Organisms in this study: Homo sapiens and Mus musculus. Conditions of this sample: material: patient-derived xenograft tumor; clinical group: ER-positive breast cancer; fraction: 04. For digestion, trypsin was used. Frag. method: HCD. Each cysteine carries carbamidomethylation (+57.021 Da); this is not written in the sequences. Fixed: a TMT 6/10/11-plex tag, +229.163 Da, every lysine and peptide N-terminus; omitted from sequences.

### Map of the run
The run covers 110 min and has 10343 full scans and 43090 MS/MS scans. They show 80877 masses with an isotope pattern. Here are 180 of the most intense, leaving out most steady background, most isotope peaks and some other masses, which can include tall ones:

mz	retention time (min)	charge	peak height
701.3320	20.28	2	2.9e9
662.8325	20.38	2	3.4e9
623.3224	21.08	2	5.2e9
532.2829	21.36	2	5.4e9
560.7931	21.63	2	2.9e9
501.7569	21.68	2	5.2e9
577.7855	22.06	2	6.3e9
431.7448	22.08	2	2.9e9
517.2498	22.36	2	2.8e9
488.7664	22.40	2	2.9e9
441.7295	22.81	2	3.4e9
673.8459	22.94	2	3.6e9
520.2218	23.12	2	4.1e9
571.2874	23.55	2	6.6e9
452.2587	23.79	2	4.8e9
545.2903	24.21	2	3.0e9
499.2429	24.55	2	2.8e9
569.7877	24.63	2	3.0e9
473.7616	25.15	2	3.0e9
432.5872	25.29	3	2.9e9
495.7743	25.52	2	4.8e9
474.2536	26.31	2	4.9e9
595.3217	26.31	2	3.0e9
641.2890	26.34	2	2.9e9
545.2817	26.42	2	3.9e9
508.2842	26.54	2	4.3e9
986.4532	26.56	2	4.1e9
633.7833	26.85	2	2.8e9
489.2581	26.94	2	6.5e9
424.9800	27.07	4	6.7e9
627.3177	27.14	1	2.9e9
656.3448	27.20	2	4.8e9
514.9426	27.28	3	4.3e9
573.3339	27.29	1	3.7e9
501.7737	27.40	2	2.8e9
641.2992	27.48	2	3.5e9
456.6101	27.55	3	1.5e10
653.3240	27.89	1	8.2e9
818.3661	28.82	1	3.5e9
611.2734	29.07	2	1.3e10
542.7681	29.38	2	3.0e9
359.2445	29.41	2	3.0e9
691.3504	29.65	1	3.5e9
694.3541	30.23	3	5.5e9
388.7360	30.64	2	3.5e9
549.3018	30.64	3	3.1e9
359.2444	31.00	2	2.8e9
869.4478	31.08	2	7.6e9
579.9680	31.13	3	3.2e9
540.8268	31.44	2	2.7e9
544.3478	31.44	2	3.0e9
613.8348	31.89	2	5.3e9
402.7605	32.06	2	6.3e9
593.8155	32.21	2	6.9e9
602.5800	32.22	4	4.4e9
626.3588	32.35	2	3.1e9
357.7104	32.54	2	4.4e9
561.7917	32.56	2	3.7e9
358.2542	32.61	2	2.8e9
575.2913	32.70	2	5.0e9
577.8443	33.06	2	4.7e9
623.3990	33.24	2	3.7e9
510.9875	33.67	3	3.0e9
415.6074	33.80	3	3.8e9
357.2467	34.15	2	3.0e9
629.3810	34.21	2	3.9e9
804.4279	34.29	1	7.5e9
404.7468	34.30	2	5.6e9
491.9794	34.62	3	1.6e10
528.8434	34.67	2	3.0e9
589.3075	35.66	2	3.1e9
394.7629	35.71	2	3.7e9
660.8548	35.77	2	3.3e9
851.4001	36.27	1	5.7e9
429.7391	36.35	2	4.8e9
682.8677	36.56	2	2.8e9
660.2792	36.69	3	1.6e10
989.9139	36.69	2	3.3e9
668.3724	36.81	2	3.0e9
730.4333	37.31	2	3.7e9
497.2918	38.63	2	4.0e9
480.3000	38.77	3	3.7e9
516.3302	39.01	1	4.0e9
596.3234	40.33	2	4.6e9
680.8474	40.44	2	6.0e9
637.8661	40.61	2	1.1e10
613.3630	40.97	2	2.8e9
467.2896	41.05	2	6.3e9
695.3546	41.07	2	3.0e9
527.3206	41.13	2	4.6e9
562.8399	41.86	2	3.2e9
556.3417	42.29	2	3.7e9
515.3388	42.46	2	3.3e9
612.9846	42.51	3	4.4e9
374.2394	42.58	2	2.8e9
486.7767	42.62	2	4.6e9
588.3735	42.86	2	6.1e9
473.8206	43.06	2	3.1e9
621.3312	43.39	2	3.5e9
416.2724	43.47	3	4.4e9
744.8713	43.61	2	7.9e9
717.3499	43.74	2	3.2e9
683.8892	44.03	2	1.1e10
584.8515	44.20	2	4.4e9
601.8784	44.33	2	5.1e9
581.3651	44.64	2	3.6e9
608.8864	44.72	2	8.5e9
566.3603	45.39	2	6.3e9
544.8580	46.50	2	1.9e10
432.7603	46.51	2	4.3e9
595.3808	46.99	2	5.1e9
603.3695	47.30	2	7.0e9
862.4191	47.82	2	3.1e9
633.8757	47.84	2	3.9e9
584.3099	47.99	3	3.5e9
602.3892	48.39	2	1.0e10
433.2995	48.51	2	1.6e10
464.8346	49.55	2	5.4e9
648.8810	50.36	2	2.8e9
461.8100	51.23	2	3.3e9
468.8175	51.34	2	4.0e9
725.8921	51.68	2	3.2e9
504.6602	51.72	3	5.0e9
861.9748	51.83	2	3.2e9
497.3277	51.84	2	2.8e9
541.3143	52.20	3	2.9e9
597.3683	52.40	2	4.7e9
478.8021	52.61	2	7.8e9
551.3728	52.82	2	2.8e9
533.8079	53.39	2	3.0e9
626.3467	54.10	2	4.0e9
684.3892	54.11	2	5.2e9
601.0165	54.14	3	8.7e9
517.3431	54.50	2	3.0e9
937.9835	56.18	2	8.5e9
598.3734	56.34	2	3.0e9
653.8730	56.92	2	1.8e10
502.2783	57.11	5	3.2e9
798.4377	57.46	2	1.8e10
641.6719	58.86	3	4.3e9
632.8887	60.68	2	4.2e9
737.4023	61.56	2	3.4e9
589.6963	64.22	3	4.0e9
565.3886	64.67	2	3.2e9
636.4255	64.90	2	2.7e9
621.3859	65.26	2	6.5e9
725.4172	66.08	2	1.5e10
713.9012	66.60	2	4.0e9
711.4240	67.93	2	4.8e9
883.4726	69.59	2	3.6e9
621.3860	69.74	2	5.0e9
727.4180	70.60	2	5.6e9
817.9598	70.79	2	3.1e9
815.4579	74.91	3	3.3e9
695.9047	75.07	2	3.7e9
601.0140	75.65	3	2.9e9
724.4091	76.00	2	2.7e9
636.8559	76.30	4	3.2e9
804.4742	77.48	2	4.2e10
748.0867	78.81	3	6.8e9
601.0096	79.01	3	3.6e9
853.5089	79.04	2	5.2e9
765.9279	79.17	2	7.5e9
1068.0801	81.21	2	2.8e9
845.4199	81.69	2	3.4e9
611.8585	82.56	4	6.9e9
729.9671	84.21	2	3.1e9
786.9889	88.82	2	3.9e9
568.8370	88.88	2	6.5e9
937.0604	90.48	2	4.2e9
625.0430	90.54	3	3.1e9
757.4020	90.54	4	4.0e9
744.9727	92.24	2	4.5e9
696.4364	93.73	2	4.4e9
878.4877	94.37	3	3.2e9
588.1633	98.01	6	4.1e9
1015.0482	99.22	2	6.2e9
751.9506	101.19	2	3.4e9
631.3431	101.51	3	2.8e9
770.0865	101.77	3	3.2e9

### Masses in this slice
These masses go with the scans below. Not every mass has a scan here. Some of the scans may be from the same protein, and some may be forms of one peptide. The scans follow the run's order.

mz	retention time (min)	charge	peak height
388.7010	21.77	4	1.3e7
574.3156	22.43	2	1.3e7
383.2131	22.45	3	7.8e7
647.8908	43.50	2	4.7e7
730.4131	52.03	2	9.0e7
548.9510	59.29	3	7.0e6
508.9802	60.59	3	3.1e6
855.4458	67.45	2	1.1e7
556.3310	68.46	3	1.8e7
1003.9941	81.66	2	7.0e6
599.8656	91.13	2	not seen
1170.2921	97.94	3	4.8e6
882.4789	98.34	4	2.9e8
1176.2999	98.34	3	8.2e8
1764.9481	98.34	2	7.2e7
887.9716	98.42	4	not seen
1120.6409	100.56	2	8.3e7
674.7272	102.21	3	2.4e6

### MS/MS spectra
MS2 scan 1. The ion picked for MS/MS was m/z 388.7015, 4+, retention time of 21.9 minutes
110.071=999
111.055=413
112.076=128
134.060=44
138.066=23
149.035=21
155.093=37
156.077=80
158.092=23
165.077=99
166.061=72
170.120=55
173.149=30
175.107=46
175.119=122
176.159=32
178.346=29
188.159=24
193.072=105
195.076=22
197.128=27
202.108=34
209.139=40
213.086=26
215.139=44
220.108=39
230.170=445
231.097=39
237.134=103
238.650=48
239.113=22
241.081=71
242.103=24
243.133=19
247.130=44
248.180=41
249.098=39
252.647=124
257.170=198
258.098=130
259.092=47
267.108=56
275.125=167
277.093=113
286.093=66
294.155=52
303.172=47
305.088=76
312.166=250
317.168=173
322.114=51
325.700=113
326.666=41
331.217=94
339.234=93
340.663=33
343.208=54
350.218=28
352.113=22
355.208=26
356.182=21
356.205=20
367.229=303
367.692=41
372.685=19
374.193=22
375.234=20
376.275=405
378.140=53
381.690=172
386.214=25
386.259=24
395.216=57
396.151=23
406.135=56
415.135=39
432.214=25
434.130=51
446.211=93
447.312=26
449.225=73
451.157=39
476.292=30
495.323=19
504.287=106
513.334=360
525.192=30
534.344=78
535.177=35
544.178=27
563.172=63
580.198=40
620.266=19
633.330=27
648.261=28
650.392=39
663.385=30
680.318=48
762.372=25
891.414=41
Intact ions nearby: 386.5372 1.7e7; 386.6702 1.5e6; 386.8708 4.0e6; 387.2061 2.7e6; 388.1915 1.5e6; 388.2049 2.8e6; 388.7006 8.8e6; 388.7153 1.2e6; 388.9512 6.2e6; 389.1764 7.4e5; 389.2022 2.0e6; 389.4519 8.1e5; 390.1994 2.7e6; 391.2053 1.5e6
Candidate sequences: no reliable match

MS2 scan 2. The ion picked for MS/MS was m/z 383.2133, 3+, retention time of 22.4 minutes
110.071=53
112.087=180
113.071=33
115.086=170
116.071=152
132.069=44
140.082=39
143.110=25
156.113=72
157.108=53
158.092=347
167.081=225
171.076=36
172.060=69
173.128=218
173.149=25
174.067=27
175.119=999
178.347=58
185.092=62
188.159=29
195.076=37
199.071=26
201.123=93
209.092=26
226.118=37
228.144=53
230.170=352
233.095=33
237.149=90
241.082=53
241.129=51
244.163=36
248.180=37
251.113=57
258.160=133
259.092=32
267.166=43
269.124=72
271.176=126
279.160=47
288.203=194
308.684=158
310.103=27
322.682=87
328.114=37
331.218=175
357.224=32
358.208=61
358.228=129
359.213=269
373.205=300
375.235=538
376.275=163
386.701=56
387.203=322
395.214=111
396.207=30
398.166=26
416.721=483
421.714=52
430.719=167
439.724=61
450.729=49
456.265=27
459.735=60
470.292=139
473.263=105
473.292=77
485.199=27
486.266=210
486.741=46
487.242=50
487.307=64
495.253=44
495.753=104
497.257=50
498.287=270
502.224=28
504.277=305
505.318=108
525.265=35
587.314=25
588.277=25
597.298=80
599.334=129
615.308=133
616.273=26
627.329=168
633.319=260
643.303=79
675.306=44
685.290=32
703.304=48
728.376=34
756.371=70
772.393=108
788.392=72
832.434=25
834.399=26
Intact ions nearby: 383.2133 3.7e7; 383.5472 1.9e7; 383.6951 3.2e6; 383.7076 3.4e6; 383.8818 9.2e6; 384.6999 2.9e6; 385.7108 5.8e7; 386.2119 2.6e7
Candidate sequences:
1) EREESLR: very high
Protein: Uncharacterized protein MISP3 (MISP3, Q96FF7, Homo sapiens) (or a close relative)
Peak assignments: imm. R-17 = 112.09, y1-18 = 157.11, y1-17 = 158.09, int(SL-28) = 173.13, y1 = 175.12, int(SL) = 201.12, intact tag = 230.17, int(EE-18) = 241.08, b2^2 = 258.16, int(EE) = 259.09, y2-17 = 271.18, y2 = 288.20, b3^2 = 322.68, a1 = 331.22, y3-18 = 357.22, y3-17 = 358.21, b1 = 359.21, y3 = 375.24, y6-17^2 = 386.70, b4^2 = 387.20, y6^2 = 395.21, b5-18^2 = 421.71, b5^2 = 430.72, y4-18 = 486.27, b2-17 = 498.29, int(REES) = 502.22, y4 = 504.28, y5-18 = 615.31, b3-17 = 627.33, y5 = 633.32, b4-17 = 756.37, y6-17 = 772.39

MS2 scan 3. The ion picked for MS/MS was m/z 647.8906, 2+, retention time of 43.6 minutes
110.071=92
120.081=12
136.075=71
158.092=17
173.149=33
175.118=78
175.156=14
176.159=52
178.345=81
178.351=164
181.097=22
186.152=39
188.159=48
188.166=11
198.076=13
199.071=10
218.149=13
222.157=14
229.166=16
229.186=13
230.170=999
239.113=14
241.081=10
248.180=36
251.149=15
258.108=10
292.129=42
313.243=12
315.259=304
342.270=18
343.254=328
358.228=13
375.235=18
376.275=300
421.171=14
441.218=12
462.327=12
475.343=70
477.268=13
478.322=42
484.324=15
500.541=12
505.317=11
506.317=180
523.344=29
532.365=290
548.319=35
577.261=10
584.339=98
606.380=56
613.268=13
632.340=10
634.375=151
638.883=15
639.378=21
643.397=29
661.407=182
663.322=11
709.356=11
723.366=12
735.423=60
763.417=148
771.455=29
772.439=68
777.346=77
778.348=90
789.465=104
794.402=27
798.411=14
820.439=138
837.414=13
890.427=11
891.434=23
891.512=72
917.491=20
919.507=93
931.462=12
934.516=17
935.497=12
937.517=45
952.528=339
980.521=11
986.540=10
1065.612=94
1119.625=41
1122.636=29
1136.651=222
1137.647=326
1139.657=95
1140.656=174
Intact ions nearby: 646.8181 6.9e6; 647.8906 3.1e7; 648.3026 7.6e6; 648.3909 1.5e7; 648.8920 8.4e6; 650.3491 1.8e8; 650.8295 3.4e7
Candidate sequences:
1) IYQEGVK: very high
Protein: Trifunctional enzyme subunit alpha, mitochondrial (HADHA, P40939, Homo sapiens)
Peak assignments: imm. Y = 136.08, intact tag = 230.17, int(QE) = 258.11, int(YQ) = 292.13, a1 = 315.26, b1 = 343.25, y1 = 376.28, int(YQE) = 421.17, y2 = 475.34, a2 = 478.32, b2 = 506.32, y3 = 532.37, a3 = 606.38, b3 = 634.38, precursor-18^2 = 638.88, precursor-17^2 = 639.38, y4-18 = 643.40, y4 = 661.41, a4 = 735.42, b4 = 763.42, y5-18 = 771.46, y5-17 = 772.44, y5 = 789.47, b5 = 820.44, a6 = 891.51, b6 = 919.51, y6-18 = 934.52, y6-17 = 935.50, y6 = 952.53

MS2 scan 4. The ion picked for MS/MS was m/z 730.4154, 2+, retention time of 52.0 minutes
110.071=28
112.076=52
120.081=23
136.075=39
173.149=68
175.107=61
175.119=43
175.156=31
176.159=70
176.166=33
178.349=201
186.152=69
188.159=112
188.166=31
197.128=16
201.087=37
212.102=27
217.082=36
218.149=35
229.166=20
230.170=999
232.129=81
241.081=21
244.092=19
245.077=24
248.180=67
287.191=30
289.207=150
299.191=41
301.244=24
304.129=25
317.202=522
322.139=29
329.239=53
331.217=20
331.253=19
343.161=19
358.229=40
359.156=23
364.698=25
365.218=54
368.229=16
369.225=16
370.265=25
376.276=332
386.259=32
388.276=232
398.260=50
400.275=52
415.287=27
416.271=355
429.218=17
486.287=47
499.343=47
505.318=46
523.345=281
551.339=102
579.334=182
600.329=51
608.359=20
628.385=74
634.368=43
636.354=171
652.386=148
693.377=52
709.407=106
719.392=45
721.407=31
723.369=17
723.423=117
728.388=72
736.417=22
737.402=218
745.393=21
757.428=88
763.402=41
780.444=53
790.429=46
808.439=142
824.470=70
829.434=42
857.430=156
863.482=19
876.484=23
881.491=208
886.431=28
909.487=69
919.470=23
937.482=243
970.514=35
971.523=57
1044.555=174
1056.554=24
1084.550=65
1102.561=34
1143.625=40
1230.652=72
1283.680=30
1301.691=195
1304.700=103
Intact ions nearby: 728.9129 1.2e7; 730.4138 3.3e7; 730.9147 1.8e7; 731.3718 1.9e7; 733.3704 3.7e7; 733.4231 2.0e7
Candidate sequences:
1) SVYGTAEFK: very high
Protein: Uncharacterized protein MISP3 (MISP3, Q96FF7, Homo sapiens)
Peak assignments: imm. F = 120.08, imm. Y = 136.08, int(AE) = 201.09, intact tag = 230.17, a1 = 289.21, int(YGT-18) = 304.13, b1 = 317.20, int(YGT) = 322.14, int(GTAE) = 359.16, y1 = 376.28, a2 = 388.28, b2-18 = 398.26, b2 = 416.27, y2 = 523.35, a3 = 551.34, b3 = 579.33, a4 = 608.36, b4 = 636.35, y3 = 652.39, a5 = 709.41, b5-18 = 719.39, precursor-18^2 = 721.41, y4 = 723.42, b5 = 737.40, a6 = 780.44, b6-18 = 790.43, b6 = 808.44, y5 = 824.47, y6-18 = 863.48, y6 = 881.49, a7 = 909.49, b7-18 = 919.47, b7 = 937.48, y7 = 1044.56, a8 = 1056.55, b8 = 1084.55, y8 = 1143.63
Apparently also in the isolation window: QQNQEITDQLEEEK, charge 3, m/z 730.71; its peaks: b2 = 486.29, y2 = 505.32, b3 = 600.33, b4 = 728.39, y4 = 763.40, b5 = 857.43, y5 = 876.48, b6 = 970.51

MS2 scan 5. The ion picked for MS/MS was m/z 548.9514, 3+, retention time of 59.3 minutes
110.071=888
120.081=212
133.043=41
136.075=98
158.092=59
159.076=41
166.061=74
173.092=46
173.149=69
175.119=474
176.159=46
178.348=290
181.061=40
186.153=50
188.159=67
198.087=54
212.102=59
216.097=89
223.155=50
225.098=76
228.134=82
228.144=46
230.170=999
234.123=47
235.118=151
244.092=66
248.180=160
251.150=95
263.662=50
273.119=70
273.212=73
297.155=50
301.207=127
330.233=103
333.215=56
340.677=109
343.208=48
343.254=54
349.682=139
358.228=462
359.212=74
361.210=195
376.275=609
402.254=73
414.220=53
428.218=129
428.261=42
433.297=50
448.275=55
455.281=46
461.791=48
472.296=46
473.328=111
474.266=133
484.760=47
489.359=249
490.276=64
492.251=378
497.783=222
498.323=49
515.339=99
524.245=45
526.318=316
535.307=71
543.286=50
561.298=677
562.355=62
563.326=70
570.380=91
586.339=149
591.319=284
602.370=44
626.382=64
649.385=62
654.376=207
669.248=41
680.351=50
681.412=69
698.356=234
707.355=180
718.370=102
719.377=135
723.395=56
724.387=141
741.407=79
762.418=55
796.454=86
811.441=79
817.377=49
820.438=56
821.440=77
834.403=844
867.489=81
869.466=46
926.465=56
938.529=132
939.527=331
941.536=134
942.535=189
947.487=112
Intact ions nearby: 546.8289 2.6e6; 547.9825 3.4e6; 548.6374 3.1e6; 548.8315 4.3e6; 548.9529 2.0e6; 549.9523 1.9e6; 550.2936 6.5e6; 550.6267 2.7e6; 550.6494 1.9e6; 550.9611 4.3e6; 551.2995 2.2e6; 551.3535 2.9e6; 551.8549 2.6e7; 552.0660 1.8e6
Candidate sequences:
1) MMVQDLHSALDR: very high
Protein: Phosphatidylinositol 4-kinase alpha (PI4KA, P42356, Homo sapiens)
Peak assignments: imm. H = 110.07, y1-17 = 158.09, y1 = 175.12, intact tag = 230.17, y2-17 = 273.12, a1 = 333.22, y6-18^2 = 340.68, y6^2 = 349.68, b1 = 361.21, y4 = 474.27, b2 = 492.25, y5 = 561.30, a3 = 563.33, b3 = 591.32, y6-18 = 680.35, y6 = 698.36, b4 = 719.38, y7 = 811.44, b5-17 = 817.38, b5 = 834.40, y8 = 926.47, b6 = 947.49

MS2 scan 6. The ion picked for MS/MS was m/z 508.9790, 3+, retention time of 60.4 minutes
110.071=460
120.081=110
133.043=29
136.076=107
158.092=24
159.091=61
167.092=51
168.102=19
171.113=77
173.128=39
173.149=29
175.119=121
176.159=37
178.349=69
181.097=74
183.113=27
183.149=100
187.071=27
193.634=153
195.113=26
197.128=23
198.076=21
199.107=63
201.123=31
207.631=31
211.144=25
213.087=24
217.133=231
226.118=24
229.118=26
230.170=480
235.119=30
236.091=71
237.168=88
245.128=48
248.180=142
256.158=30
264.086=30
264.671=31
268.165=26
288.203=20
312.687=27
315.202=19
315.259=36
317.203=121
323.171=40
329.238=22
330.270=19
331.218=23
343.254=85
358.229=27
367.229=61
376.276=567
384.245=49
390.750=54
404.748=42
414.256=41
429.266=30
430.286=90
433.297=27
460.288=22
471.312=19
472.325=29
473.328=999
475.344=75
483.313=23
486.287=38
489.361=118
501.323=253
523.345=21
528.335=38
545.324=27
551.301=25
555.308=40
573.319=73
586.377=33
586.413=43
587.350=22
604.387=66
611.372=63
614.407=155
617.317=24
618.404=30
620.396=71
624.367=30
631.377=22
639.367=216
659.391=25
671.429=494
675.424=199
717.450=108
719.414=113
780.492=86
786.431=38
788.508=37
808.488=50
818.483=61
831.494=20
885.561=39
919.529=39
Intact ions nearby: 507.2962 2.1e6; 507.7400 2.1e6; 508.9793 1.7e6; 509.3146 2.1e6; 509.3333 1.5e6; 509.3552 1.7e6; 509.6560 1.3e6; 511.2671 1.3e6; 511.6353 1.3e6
Candidate sequences:
1) SPPQPLGELK selected as M+1: very high
Protein: Uncharacterized protein MISP3 (MISP3, Q96FF7, Homo sapiens)
Peak assignments: intact tag = 230.17, b1 = 317.20, y1 = 376.28, b2 = 414.26, a3 = 483.31, y2 = 489.36, a4 = 611.37, y3 = 618.40, b4 = 639.37, y4 = 675.42, y5 = 788.51, b6-18 = 831.49, y6 = 885.56

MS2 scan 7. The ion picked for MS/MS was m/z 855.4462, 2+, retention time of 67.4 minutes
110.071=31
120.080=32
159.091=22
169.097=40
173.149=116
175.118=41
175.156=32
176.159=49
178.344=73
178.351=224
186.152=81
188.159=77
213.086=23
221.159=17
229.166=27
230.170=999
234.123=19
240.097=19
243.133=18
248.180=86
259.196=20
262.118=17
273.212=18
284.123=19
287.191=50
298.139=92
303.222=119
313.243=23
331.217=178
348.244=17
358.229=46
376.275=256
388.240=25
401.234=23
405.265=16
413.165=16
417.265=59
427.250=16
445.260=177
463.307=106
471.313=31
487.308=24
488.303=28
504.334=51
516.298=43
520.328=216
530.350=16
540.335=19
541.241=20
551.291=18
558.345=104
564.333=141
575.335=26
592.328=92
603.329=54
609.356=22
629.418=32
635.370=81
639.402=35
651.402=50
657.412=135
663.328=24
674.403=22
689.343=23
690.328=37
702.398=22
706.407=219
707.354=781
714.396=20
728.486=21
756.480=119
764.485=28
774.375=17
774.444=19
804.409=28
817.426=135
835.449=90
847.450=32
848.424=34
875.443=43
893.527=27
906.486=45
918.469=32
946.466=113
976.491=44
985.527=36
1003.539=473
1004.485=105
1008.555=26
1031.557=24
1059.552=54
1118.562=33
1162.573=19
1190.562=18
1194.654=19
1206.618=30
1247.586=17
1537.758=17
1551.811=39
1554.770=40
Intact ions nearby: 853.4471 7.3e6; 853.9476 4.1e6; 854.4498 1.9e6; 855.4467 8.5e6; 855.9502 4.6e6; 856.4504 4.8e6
Candidate sequences:
1) TNFDPAEWGSK: very high
Protein: Sperm surface protein Sp17 (SPA17, Q15506, Homo sapiens)
Peak assignments: imm. F = 120.08, imm. W = 159.09, int(PA) = 169.10, int(DP) = 213.09, intact tag = 230.17, int(NF-28) = 234.12, int(NF) = 262.12, int(DPA) = 284.12, int(PAE) = 298.14, a1 = 303.22, b1 = 331.22, y1 = 376.28, int(DPAE) = 413.17, a2 = 417.27, b2-18 = 427.25, b2 = 445.26, y2 = 463.31, y3 = 520.33, int(PAEWG) = 541.24, a3 = 564.33, b3 = 592.33, b4-18 = 689.34, b4-17 = 690.33, y4 = 706.41, b4 = 707.35, b5 = 804.41, y5 = 835.45, a6 = 847.45, b6 = 875.44, y6 = 906.49, a7 = 976.49, y7-18 = 985.53, y7 = 1003.54, b7 = 1004.49, y8 = 1118.56, a8 = 1162.57, b8 = 1190.56, b9 = 1247.59
Apparently also in the isolation window: TGQSVDELFQK, charge 2, m/z 855.47; its peaks: b2 = 388.24, y2 = 504.33, b3 = 516.30, b4 = 603.33, y3 = 651.40, b5 = 702.40, y4 = 764.49, b6 = 817.43, y5 = 893.53, b7 = 946.47, y6 = 1008.56, b8 = 1059.55, y8 = 1194.65, b9 = 1206.62

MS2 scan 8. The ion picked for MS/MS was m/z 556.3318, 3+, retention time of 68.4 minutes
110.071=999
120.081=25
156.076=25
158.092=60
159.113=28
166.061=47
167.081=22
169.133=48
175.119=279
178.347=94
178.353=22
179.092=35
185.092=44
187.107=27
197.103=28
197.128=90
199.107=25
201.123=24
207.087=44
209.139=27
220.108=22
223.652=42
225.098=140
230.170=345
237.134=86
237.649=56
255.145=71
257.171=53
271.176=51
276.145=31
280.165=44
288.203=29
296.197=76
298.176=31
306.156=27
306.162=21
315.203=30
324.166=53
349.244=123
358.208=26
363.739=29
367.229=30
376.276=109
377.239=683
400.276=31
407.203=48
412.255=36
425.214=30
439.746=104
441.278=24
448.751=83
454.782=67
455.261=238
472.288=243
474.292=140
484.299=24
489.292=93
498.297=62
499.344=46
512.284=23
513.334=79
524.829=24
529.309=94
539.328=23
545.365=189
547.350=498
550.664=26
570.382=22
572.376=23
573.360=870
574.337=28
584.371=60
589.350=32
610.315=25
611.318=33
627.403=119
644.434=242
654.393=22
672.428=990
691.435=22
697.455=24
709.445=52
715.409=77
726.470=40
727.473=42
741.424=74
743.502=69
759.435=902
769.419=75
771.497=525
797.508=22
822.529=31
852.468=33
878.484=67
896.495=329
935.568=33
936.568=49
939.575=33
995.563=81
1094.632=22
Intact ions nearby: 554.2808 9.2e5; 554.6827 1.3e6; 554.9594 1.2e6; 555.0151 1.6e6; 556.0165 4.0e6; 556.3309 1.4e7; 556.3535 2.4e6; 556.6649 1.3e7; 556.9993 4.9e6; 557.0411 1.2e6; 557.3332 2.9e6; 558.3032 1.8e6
Candidate sequences:
1) FPVVVHSVTPSLR: very high
Protein: Phosphatidylinositol 4-kinase alpha (PI4KA, P42356, Homo sapiens)
Peak assignments: imm. H = 110.07, imm. F = 120.08, y1-17 = 158.09, int(SV-28) = 159.11, int(PS-18) = 167.08, int(PV-28) = 169.13, y1 = 175.12, int(PS) = 185.09, int(SV) = 187.11, int(HS-28) = 197.10, int(PV) = 197.13, int(TP) = 199.11, int(VT) = 201.12, int(HS-18) = 207.09, int(VH-28) = 209.14, int(HS) = 225.10, intact tag = 230.17, int(VH) = 237.13, y2-17 = 271.18, int(VTP-18) = 280.17, y2 = 288.20, int(PVV) = 296.20, int(VTP) = 298.18, int(VHS-18) = 306.16, int(VHS) = 324.17, a1 = 349.24, y3-17 = 358.21, b1 = 377.24, int(HSVT) = 425.21, y8-18^2 = 439.75, y8^2 = 448.75, b6^2 = 454.78, y4-17 = 455.26, y4 = 472.29, b2 = 474.29, b7-18^2 = 489.29, b7^2 = 498.30, a3 = 545.37, b3 = 573.36, b9-18^2 = 589.35, a4 = 644.43, y6-18 = 654.39, b4 = 672.43, y7-18 = 741.42, a5 = 743.50, y7 = 759.44, b5 = 771.50, y8-18 = 878.48, y8 = 896.50, y9 = 995.56, y10 = 1094.63

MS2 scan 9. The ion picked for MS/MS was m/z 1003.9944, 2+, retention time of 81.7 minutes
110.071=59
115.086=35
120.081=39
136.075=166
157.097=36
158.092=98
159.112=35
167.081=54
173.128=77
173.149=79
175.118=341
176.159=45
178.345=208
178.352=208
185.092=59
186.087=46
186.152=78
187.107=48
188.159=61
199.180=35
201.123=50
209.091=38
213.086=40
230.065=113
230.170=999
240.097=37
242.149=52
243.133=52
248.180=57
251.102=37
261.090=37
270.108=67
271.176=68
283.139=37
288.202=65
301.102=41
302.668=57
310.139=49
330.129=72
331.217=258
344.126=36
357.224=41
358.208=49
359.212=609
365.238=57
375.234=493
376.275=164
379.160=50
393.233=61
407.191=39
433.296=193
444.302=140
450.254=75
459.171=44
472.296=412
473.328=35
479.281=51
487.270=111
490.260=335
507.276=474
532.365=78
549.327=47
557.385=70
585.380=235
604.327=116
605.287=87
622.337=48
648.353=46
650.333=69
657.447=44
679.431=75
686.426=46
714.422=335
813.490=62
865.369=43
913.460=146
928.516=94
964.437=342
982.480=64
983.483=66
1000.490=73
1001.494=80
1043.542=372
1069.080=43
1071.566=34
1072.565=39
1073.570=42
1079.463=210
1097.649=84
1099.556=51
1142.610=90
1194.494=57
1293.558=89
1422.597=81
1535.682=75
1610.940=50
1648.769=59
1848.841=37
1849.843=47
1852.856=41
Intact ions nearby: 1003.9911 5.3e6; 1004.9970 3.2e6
Candidate sequences:
1) ELIEVDDVMEDDSLR: very high
Protein: GPN-loop GTPase 3 (GPN3, Q9UHW5, Homo sapiens)
Peak assignments: y1-17 = 158.09, int(SL-28) = 173.13, y1 = 175.12, int(SL) = 201.12, intact tag = 230.17, int(IE) = 243.13, int(ME) = 261.09, y2-17 = 271.18, y2 = 288.20, int(VDD) = 330.13, a1 = 331.22, y3-18 = 357.22, y3-17 = 358.21, b1 = 359.21, y3 = 375.23, a2 = 444.30, int(EVDD) = 459.17, b2 = 472.30, y4 = 490.26, a3 = 557.39, b3 = 585.38, y5 = 605.29, a4 = 686.43, b4 = 714.42, b5 = 813.49, y7 = 865.37, b6 = 928.52, y8 = 964.44, b7 = 1043.54, y9 = 1079.46, b8 = 1142.61, y10 = 1194.49, y11 = 1293.56, y12 = 1422.60, y13 = 1535.68, y14 = 1648.77

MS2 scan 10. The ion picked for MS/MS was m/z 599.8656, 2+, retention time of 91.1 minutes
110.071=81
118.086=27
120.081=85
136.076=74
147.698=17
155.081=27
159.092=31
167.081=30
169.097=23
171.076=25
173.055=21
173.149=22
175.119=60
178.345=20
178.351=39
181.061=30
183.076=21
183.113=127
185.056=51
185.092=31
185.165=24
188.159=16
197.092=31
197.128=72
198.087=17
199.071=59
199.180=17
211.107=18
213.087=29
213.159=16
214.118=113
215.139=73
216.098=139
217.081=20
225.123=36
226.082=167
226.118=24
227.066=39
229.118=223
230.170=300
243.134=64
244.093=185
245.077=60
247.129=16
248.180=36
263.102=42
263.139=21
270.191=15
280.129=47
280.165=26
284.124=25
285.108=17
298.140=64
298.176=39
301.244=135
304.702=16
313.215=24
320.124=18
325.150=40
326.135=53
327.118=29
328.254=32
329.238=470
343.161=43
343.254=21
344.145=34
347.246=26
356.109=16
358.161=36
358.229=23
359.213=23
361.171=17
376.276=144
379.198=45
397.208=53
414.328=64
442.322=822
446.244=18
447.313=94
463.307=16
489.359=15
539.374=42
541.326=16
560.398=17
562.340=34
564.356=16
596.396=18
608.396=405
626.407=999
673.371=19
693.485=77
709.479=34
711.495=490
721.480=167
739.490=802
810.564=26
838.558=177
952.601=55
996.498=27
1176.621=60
Candidate sequences:
1) VLPSIVNEV: very high
Protein: Prohibitin-2 (PHB2, Q99623, Homo sapiens)
Peak assignments: y1 = 118.09, int(PS-18) = 167.08, int(PS) = 185.09, int(IV-28) = 185.17, int(IV) = 213.16, int(VN) = 214.12, int(NE-28) = 216.10, int(NE-18) = 226.08, y2-18 = 229.12, intact tag = 230.17, int(NE) = 244.09, y2 = 247.13, int(LPS-18) = 280.17, int(LPS) = 298.18, a1 = 301.24, b1 = 329.24, y3-18 = 343.16, y3-17 = 344.15, y3 = 361.17, a2 = 414.33, b2 = 442.32, b3 = 539.37, b4-18 = 608.40, b4 = 626.41, a5 = 711.50, b5-18 = 721.48, b5 = 739.49, a6 = 810.56, b6 = 838.56, b7 = 952.60

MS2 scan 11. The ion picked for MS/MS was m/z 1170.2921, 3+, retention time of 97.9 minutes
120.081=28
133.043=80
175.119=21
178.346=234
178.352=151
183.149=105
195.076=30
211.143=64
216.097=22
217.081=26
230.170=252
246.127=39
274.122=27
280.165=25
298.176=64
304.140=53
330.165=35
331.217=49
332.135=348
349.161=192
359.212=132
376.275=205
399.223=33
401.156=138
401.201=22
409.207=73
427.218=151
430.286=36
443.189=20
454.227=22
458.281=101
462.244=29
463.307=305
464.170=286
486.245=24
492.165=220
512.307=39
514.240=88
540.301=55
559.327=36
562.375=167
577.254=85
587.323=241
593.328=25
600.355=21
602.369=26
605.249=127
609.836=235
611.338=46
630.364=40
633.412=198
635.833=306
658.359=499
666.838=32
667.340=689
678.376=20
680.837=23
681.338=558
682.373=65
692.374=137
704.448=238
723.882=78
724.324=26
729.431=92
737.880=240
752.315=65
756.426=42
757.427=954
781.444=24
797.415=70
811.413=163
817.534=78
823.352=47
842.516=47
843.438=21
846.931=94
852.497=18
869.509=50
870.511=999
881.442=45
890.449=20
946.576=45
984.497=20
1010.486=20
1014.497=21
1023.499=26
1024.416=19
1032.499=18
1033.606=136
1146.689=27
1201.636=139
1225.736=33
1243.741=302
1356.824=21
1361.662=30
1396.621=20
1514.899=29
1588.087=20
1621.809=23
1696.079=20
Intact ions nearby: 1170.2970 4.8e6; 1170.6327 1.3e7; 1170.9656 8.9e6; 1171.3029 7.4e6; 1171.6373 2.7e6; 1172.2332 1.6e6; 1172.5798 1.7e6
Candidate sequences:
1) EVEAVIPD[Dehydrated]HCIFASNTSALPISEIAAVSK: high
Protein: Trifunctional enzyme subunit alpha, mitochondrial (HADHA, P40939, Homo sapiens)
Peak assignments: imm. F = 120.08, imm. C(cam) = 133.04, int(IP-28) = 183.15, int(PD[Dehydrated]) = 195.08, int(IP) = 211.14, int(NT) = 216.10, int(SE) = 217.08, intact tag = 230.17, int(CI-28) = 246.13, int(CI) = 274.12, int(PIS-18) = 280.17, int(PIS) = 298.18, int(ISE) = 330.17, a1 = 331.22, int(PD[Dehydrated]H) = 332.14, b1 = 359.21, y1 = 376.28, int(VEAV) = 399.22, int(SEIA) = 401.20, int(PISE) = 427.22, a2 = 430.29, b2 = 458.28, y2 = 463.31, int(PD[Dehydrated]HC) = 492.17, int(PISEI) = 540.30, a3 = 559.33, y3 = 562.38, b3 = 587.32, int(PD[Dehydrated]HCI) = 605.25, int(PISEIA) = 611.34, a4 = 630.36, y4 = 633.41, b4 = 658.36, b10^2 = 681.34, y5 = 704.45, a5 = 729.43, b11^2 = 737.88, int(PD[Dehydrated]HCIF) = 752.32, b5 = 757.43, b12^2 = 811.41, y6 = 817.53, a6 = 842.52, b13^2 = 846.93, b6-18 = 852.50, b6 = 870.51, b14-18^2 = 881.44, b14^2 = 890.45, y7 = 946.58, b17-18^2 = 1032.50, y8 = 1033.61, y9 = 1146.69, b9 = 1201.64, y10-18 = 1225.74, y10 = 1243.74, y11 = 1356.82, b10 = 1361.66, y13 = 1514.90, b12 = 1621.81

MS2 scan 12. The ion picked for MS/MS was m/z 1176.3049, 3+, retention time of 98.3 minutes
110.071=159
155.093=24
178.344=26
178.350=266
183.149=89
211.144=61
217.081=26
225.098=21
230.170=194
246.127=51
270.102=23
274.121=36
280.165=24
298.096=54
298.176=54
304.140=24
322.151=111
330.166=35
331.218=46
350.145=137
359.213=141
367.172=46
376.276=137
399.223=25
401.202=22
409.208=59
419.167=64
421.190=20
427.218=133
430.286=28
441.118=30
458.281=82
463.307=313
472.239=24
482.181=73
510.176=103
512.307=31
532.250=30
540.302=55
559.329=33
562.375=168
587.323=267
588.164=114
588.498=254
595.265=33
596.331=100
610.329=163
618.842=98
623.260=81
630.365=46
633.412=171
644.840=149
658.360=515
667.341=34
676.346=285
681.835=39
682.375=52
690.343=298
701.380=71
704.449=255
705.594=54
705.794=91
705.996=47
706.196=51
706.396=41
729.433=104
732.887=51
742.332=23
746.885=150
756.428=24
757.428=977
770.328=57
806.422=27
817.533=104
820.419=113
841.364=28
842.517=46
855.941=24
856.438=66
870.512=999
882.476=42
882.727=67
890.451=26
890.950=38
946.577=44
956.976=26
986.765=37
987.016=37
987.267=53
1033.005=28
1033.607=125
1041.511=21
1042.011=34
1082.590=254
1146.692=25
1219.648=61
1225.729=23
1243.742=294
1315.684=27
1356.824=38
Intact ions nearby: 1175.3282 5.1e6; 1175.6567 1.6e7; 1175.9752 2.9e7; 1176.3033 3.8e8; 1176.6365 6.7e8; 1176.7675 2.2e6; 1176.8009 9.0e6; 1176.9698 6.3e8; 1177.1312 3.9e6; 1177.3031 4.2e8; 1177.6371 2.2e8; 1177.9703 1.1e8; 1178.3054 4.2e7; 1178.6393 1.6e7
Against scan 11, the neutral mass is about 18.04 Da heavier. The peaks in common include scan 11's y4, y5, y6, y7, y8, y9, y10 and y11. Moved by the same mass, divided by the ion's charge: scan 11's b9 to 1219.65, b10^2 to 690.34, b11^2 to 746.89, b12^2 to 820.42, b13^2 to 855.94.
Candidate sequences:
1) EVEAVIPDHCIFASNTSALPISEIAAVSK: high
Protein: Trifunctional enzyme subunit alpha, mitochondrial (HADHA, P40939, Homo sapiens)
Peak assignments: imm. H = 110.07, int(IP-28) = 183.15, int(IP) = 211.14, int(SE) = 217.08, intact tag = 230.17, int(CI-28) = 246.13, int(HC-28) = 270.10, int(CI) = 274.12, int(PIS-18) = 280.17, int(HC) = 298.10, int(PIS) = 298.18, int(ISE) = 330.17, a1 = 331.22, int(PDH) = 350.15, b1 = 359.21, y1 = 376.28, int(VEAV) = 399.22, int(SEIA) = 401.20, int(CIF) = 421.19, int(PISE) = 427.22, a2 = 430.29, b2 = 458.28, y2 = 463.31, int(PDHC) = 510.18, int(PISEI) = 540.30, a3 = 559.33, y3 = 562.38, b3 = 587.32, b9^2 = 610.33, int(PDHCI) = 623.26, a4 = 630.37, y4 = 633.41, b4 = 658.36, b10^2 = 690.34, y5 = 704.45, a5 = 729.43, b11^2 = 746.89, b5 = 757.43, int(PDHCIF) = 770.33, y6 = 817.53, b12^2 = 820.42, a6 = 842.52, b13^2 = 855.94, b6 = 870.51, b14-18^2 = 890.45, b14-18^2 isotope = 890.95, y7 = 946.58, y8 = 1033.61, b17-18^2 = 1041.51, b17-17^2 = 1042.01, b8 = 1082.59, y9 = 1146.69, b9 = 1219.65, y10-18 = 1225.73, y10 = 1243.74, y11 = 1356.82

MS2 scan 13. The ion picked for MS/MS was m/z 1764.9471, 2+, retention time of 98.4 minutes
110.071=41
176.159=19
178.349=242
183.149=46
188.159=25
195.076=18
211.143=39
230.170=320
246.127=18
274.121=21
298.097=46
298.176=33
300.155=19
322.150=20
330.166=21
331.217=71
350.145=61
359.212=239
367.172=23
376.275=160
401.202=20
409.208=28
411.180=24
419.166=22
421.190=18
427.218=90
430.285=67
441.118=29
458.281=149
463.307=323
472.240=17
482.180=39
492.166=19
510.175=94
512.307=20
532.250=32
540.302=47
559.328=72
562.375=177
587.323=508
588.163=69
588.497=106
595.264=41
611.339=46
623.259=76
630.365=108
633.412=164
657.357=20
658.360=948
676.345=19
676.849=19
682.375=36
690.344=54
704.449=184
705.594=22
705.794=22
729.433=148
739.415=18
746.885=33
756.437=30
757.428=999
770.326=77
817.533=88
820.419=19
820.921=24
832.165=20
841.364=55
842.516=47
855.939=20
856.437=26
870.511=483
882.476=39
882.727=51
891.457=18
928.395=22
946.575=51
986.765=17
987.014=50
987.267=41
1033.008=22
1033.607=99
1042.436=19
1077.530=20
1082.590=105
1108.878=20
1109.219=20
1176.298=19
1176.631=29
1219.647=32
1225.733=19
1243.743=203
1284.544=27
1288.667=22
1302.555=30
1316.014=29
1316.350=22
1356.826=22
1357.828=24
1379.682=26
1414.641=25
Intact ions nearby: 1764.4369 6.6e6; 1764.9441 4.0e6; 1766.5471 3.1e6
Candidate sequences:
1) EVEAVIPDHCIFASNTSALPISEIAAVSK selected as M+2: very high
Protein: Trifunctional enzyme subunit alpha, mitochondrial (HADHA, P40939, Homo sapiens)
Peak assignments: imm. H = 110.07, int(IP-28) = 183.15, int(IP) = 211.14, intact tag = 230.17, int(CI-28) = 246.13, int(CI) = 274.12, int(HC) = 298.10, int(PIS) = 298.18, int(VEA) = 300.16, int(ISE) = 330.17, a1 = 331.22, int(PDH) = 350.15, b1 = 359.21, y1 = 376.28, int(SEIA) = 401.20, int(HCI) = 411.18, int(CIF) = 421.19, int(PISE) = 427.22, a2 = 430.29, b2 = 458.28, y2 = 463.31, int(PDHC) = 510.18, int(PISEI) = 540.30, a3 = 559.33, y3 = 562.38, b3 = 587.32, int(PISEIA) = 611.34, int(PDHCI) = 623.26, a4 = 630.37, y4 = 633.41, b4 = 658.36, y5 = 704.45, a5 = 729.43, b5-18 = 739.42, b5 = 757.43, int(PDHCIF) = 770.33, y6 = 817.53, a6 = 842.52, b6 = 870.51, y7 = 946.58, y8 = 1033.61, b8 = 1082.59, b9 = 1219.65, y10-18 = 1225.73, y10 = 1243.74, y11 = 1356.83, y11 isotope = 1357.83, b10 = 1379.68

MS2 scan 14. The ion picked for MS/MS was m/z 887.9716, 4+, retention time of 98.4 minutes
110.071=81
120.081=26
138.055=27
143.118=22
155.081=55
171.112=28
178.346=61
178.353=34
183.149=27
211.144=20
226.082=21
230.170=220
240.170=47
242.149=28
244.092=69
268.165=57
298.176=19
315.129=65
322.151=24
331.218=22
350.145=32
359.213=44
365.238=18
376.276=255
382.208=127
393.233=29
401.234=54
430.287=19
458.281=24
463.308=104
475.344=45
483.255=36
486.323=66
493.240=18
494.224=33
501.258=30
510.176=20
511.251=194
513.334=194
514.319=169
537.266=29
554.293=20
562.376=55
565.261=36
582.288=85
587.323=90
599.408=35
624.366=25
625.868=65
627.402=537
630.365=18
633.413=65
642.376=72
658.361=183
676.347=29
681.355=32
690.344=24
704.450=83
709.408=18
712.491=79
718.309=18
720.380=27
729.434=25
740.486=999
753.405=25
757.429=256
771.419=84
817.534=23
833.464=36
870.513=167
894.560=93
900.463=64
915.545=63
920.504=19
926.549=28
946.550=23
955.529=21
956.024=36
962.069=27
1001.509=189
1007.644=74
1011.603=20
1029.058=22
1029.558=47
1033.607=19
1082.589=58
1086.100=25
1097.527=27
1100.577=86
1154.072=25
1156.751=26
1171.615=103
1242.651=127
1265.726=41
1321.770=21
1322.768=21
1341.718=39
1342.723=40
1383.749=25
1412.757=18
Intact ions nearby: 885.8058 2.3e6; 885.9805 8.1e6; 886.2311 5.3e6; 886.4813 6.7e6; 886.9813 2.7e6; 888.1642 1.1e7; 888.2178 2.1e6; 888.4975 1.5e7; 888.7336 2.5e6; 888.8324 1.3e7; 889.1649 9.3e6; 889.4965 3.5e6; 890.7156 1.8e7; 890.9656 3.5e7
Compared with scan 12, this peptide measures about 21.96 Da heavier. The peaks in common include scan 12's b8, b10^2, y1, y2, y3, y4, y5 and y6. Shifted by that mass: scan 12's y10 to 1265.73.
Candidate sequences:
1) EVEAVIPDHCIFASNTSALPISEIAAVSK, carrying a sodium ion in place of a proton (+21.982 Da) at an undetermined site: high
Protein: Trifunctional enzyme subunit alpha, mitochondrial (HADHA, P40939, Homo sapiens)
Peak assignments: imm. H = 110.07, imm. F = 120.08, intact tag = 230.17, int(AAV) = 242.15, int(PIS) = 298.18, a1 = 331.22, int(PDH) = 350.15, b1 = 359.21, y1 = 376.28, a2 = 430.29, b2 = 458.28, y2 = 463.31, int(PDHC) = 510.18, y3 = 562.38, b3 = 587.32, y10-18^2 = 624.37, a4 = 630.37, y4 = 633.41, b4 = 658.36, b10^2 = 690.34, y5 = 704.45, a5 = 729.43, b5 = 757.43, y6 = 817.53, b6 = 870.51, y17^2 = 955.53, y17^2 isotope = 956.02, y18^2 = 1029.06, y18^2 isotope = 1029.56, b8 = 1082.59, y10 = 1265.73

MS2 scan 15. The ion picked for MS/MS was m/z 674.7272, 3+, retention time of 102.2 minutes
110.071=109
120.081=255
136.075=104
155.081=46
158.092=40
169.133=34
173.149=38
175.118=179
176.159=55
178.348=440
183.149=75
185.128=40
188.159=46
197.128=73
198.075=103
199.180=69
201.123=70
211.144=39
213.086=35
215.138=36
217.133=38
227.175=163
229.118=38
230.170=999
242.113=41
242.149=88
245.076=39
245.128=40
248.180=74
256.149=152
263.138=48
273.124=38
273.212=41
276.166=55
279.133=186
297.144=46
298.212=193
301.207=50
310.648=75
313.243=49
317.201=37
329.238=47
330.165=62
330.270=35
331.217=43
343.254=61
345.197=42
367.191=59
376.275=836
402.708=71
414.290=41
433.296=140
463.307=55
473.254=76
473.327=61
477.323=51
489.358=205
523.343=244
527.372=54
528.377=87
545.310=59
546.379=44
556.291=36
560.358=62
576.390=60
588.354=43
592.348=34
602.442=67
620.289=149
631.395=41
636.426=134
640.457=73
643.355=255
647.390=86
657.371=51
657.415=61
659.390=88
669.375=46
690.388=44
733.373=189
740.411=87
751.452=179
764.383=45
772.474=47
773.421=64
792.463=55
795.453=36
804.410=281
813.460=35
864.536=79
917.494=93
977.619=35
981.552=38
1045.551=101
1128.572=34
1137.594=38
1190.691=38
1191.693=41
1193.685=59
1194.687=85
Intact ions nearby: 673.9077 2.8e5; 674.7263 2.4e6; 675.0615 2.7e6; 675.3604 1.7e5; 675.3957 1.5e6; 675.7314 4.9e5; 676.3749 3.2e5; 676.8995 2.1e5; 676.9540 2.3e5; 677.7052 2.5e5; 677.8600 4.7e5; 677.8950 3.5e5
Candidate sequences:
1) QDM[Oxidation]LALQIIDLFK: high
Protein: Phosphatidylinositol 4-kinase alpha (PI4KA, P42356, Homo sapiens) (or a close relative)
Peak assignments: imm. F = 120.08, intact tag = 230.17, int(LAL) = 298.21, y1 = 376.28, b2 = 473.25, y2 = 523.34, b3-64 = 556.29, b3 = 620.29, y3 = 636.43, b4-64 = 669.38, b4 = 733.37, b5-64 = 740.41, y4 = 751.45, b5 = 804.41, y5 = 864.54, b6 = 917.49, y6 = 977.62, b7-64 = 981.55, b7 = 1045.55

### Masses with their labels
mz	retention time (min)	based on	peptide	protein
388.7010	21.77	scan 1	unknown	-
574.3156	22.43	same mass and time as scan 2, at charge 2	EREESLR	MISP3 (or a close relative)
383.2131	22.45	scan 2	EREESLR	MISP3 (or a close relative)
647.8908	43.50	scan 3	IYQEGVK	HADHA
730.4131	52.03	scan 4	SVYGTAEFK	MISP3
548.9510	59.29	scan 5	MMVQDLHSALDR	PI4KA
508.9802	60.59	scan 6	SPPQPLGELK selected as M+1	MISP3
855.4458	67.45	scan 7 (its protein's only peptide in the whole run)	TNFDPAEWGSK	SPA17 (rests on one peptide)
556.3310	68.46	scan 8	FPVVVHSVTPSLR	PI4KA
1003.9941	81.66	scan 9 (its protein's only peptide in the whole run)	ELIEVDDVMEDDSLR	GPN3 (rests on one peptide)
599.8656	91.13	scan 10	VLPSIVNEV	PHB2
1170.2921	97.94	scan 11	EVEAVIPD[Dehydrated]HCIFASNTSALPISEIAAVSK	HADHA
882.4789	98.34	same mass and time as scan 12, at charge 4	EVEAVIPDHCIFASNTSALPISEIAAVSK	HADHA
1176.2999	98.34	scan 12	EVEAVIPDHCIFASNTSALPISEIAAVSK	HADHA
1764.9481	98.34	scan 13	EVEAVIPDHCIFASNTSALPISEIAAVSK selected as M+2	HADHA
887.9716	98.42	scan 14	EVEAVIPDHCIFASNTSALPISEIAAVSK plus a sodium ion in place of a proton (+21.982 Da), site not determined	HADHA
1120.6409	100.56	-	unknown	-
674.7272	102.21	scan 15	QDM[Oxidation]LALQIIDLFK	PI4KA (or a close relative)

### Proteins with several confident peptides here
- Scans 2, 4 and 6: 3 peptides of Uncharacterized protein MISP3 (MISP3, Q96FF7, Homo sapiens). These scans cover residues 14-20, 91-100 and 174-182 of its 219 residues. 1 of the peptides could also come from a close relative.
- Scans 3, 11, 12, 13 and 14: 2 peptides of Trifunctional enzyme subunit alpha, mitochondrial (HADHA, P40939, Homo sapiens). These scans cover residues 461-489 and 638-644 of its 763 residues.
- Scans 5, 8 and 15: 3 peptides of Phosphatidylinositol 4-kinase alpha (PI4KA, P42356, Homo sapiens). These scans cover residues 496-508, 1172-1183 and 1857-1869 of its 2102 residues. 1 of the peptides could also come from a close relative.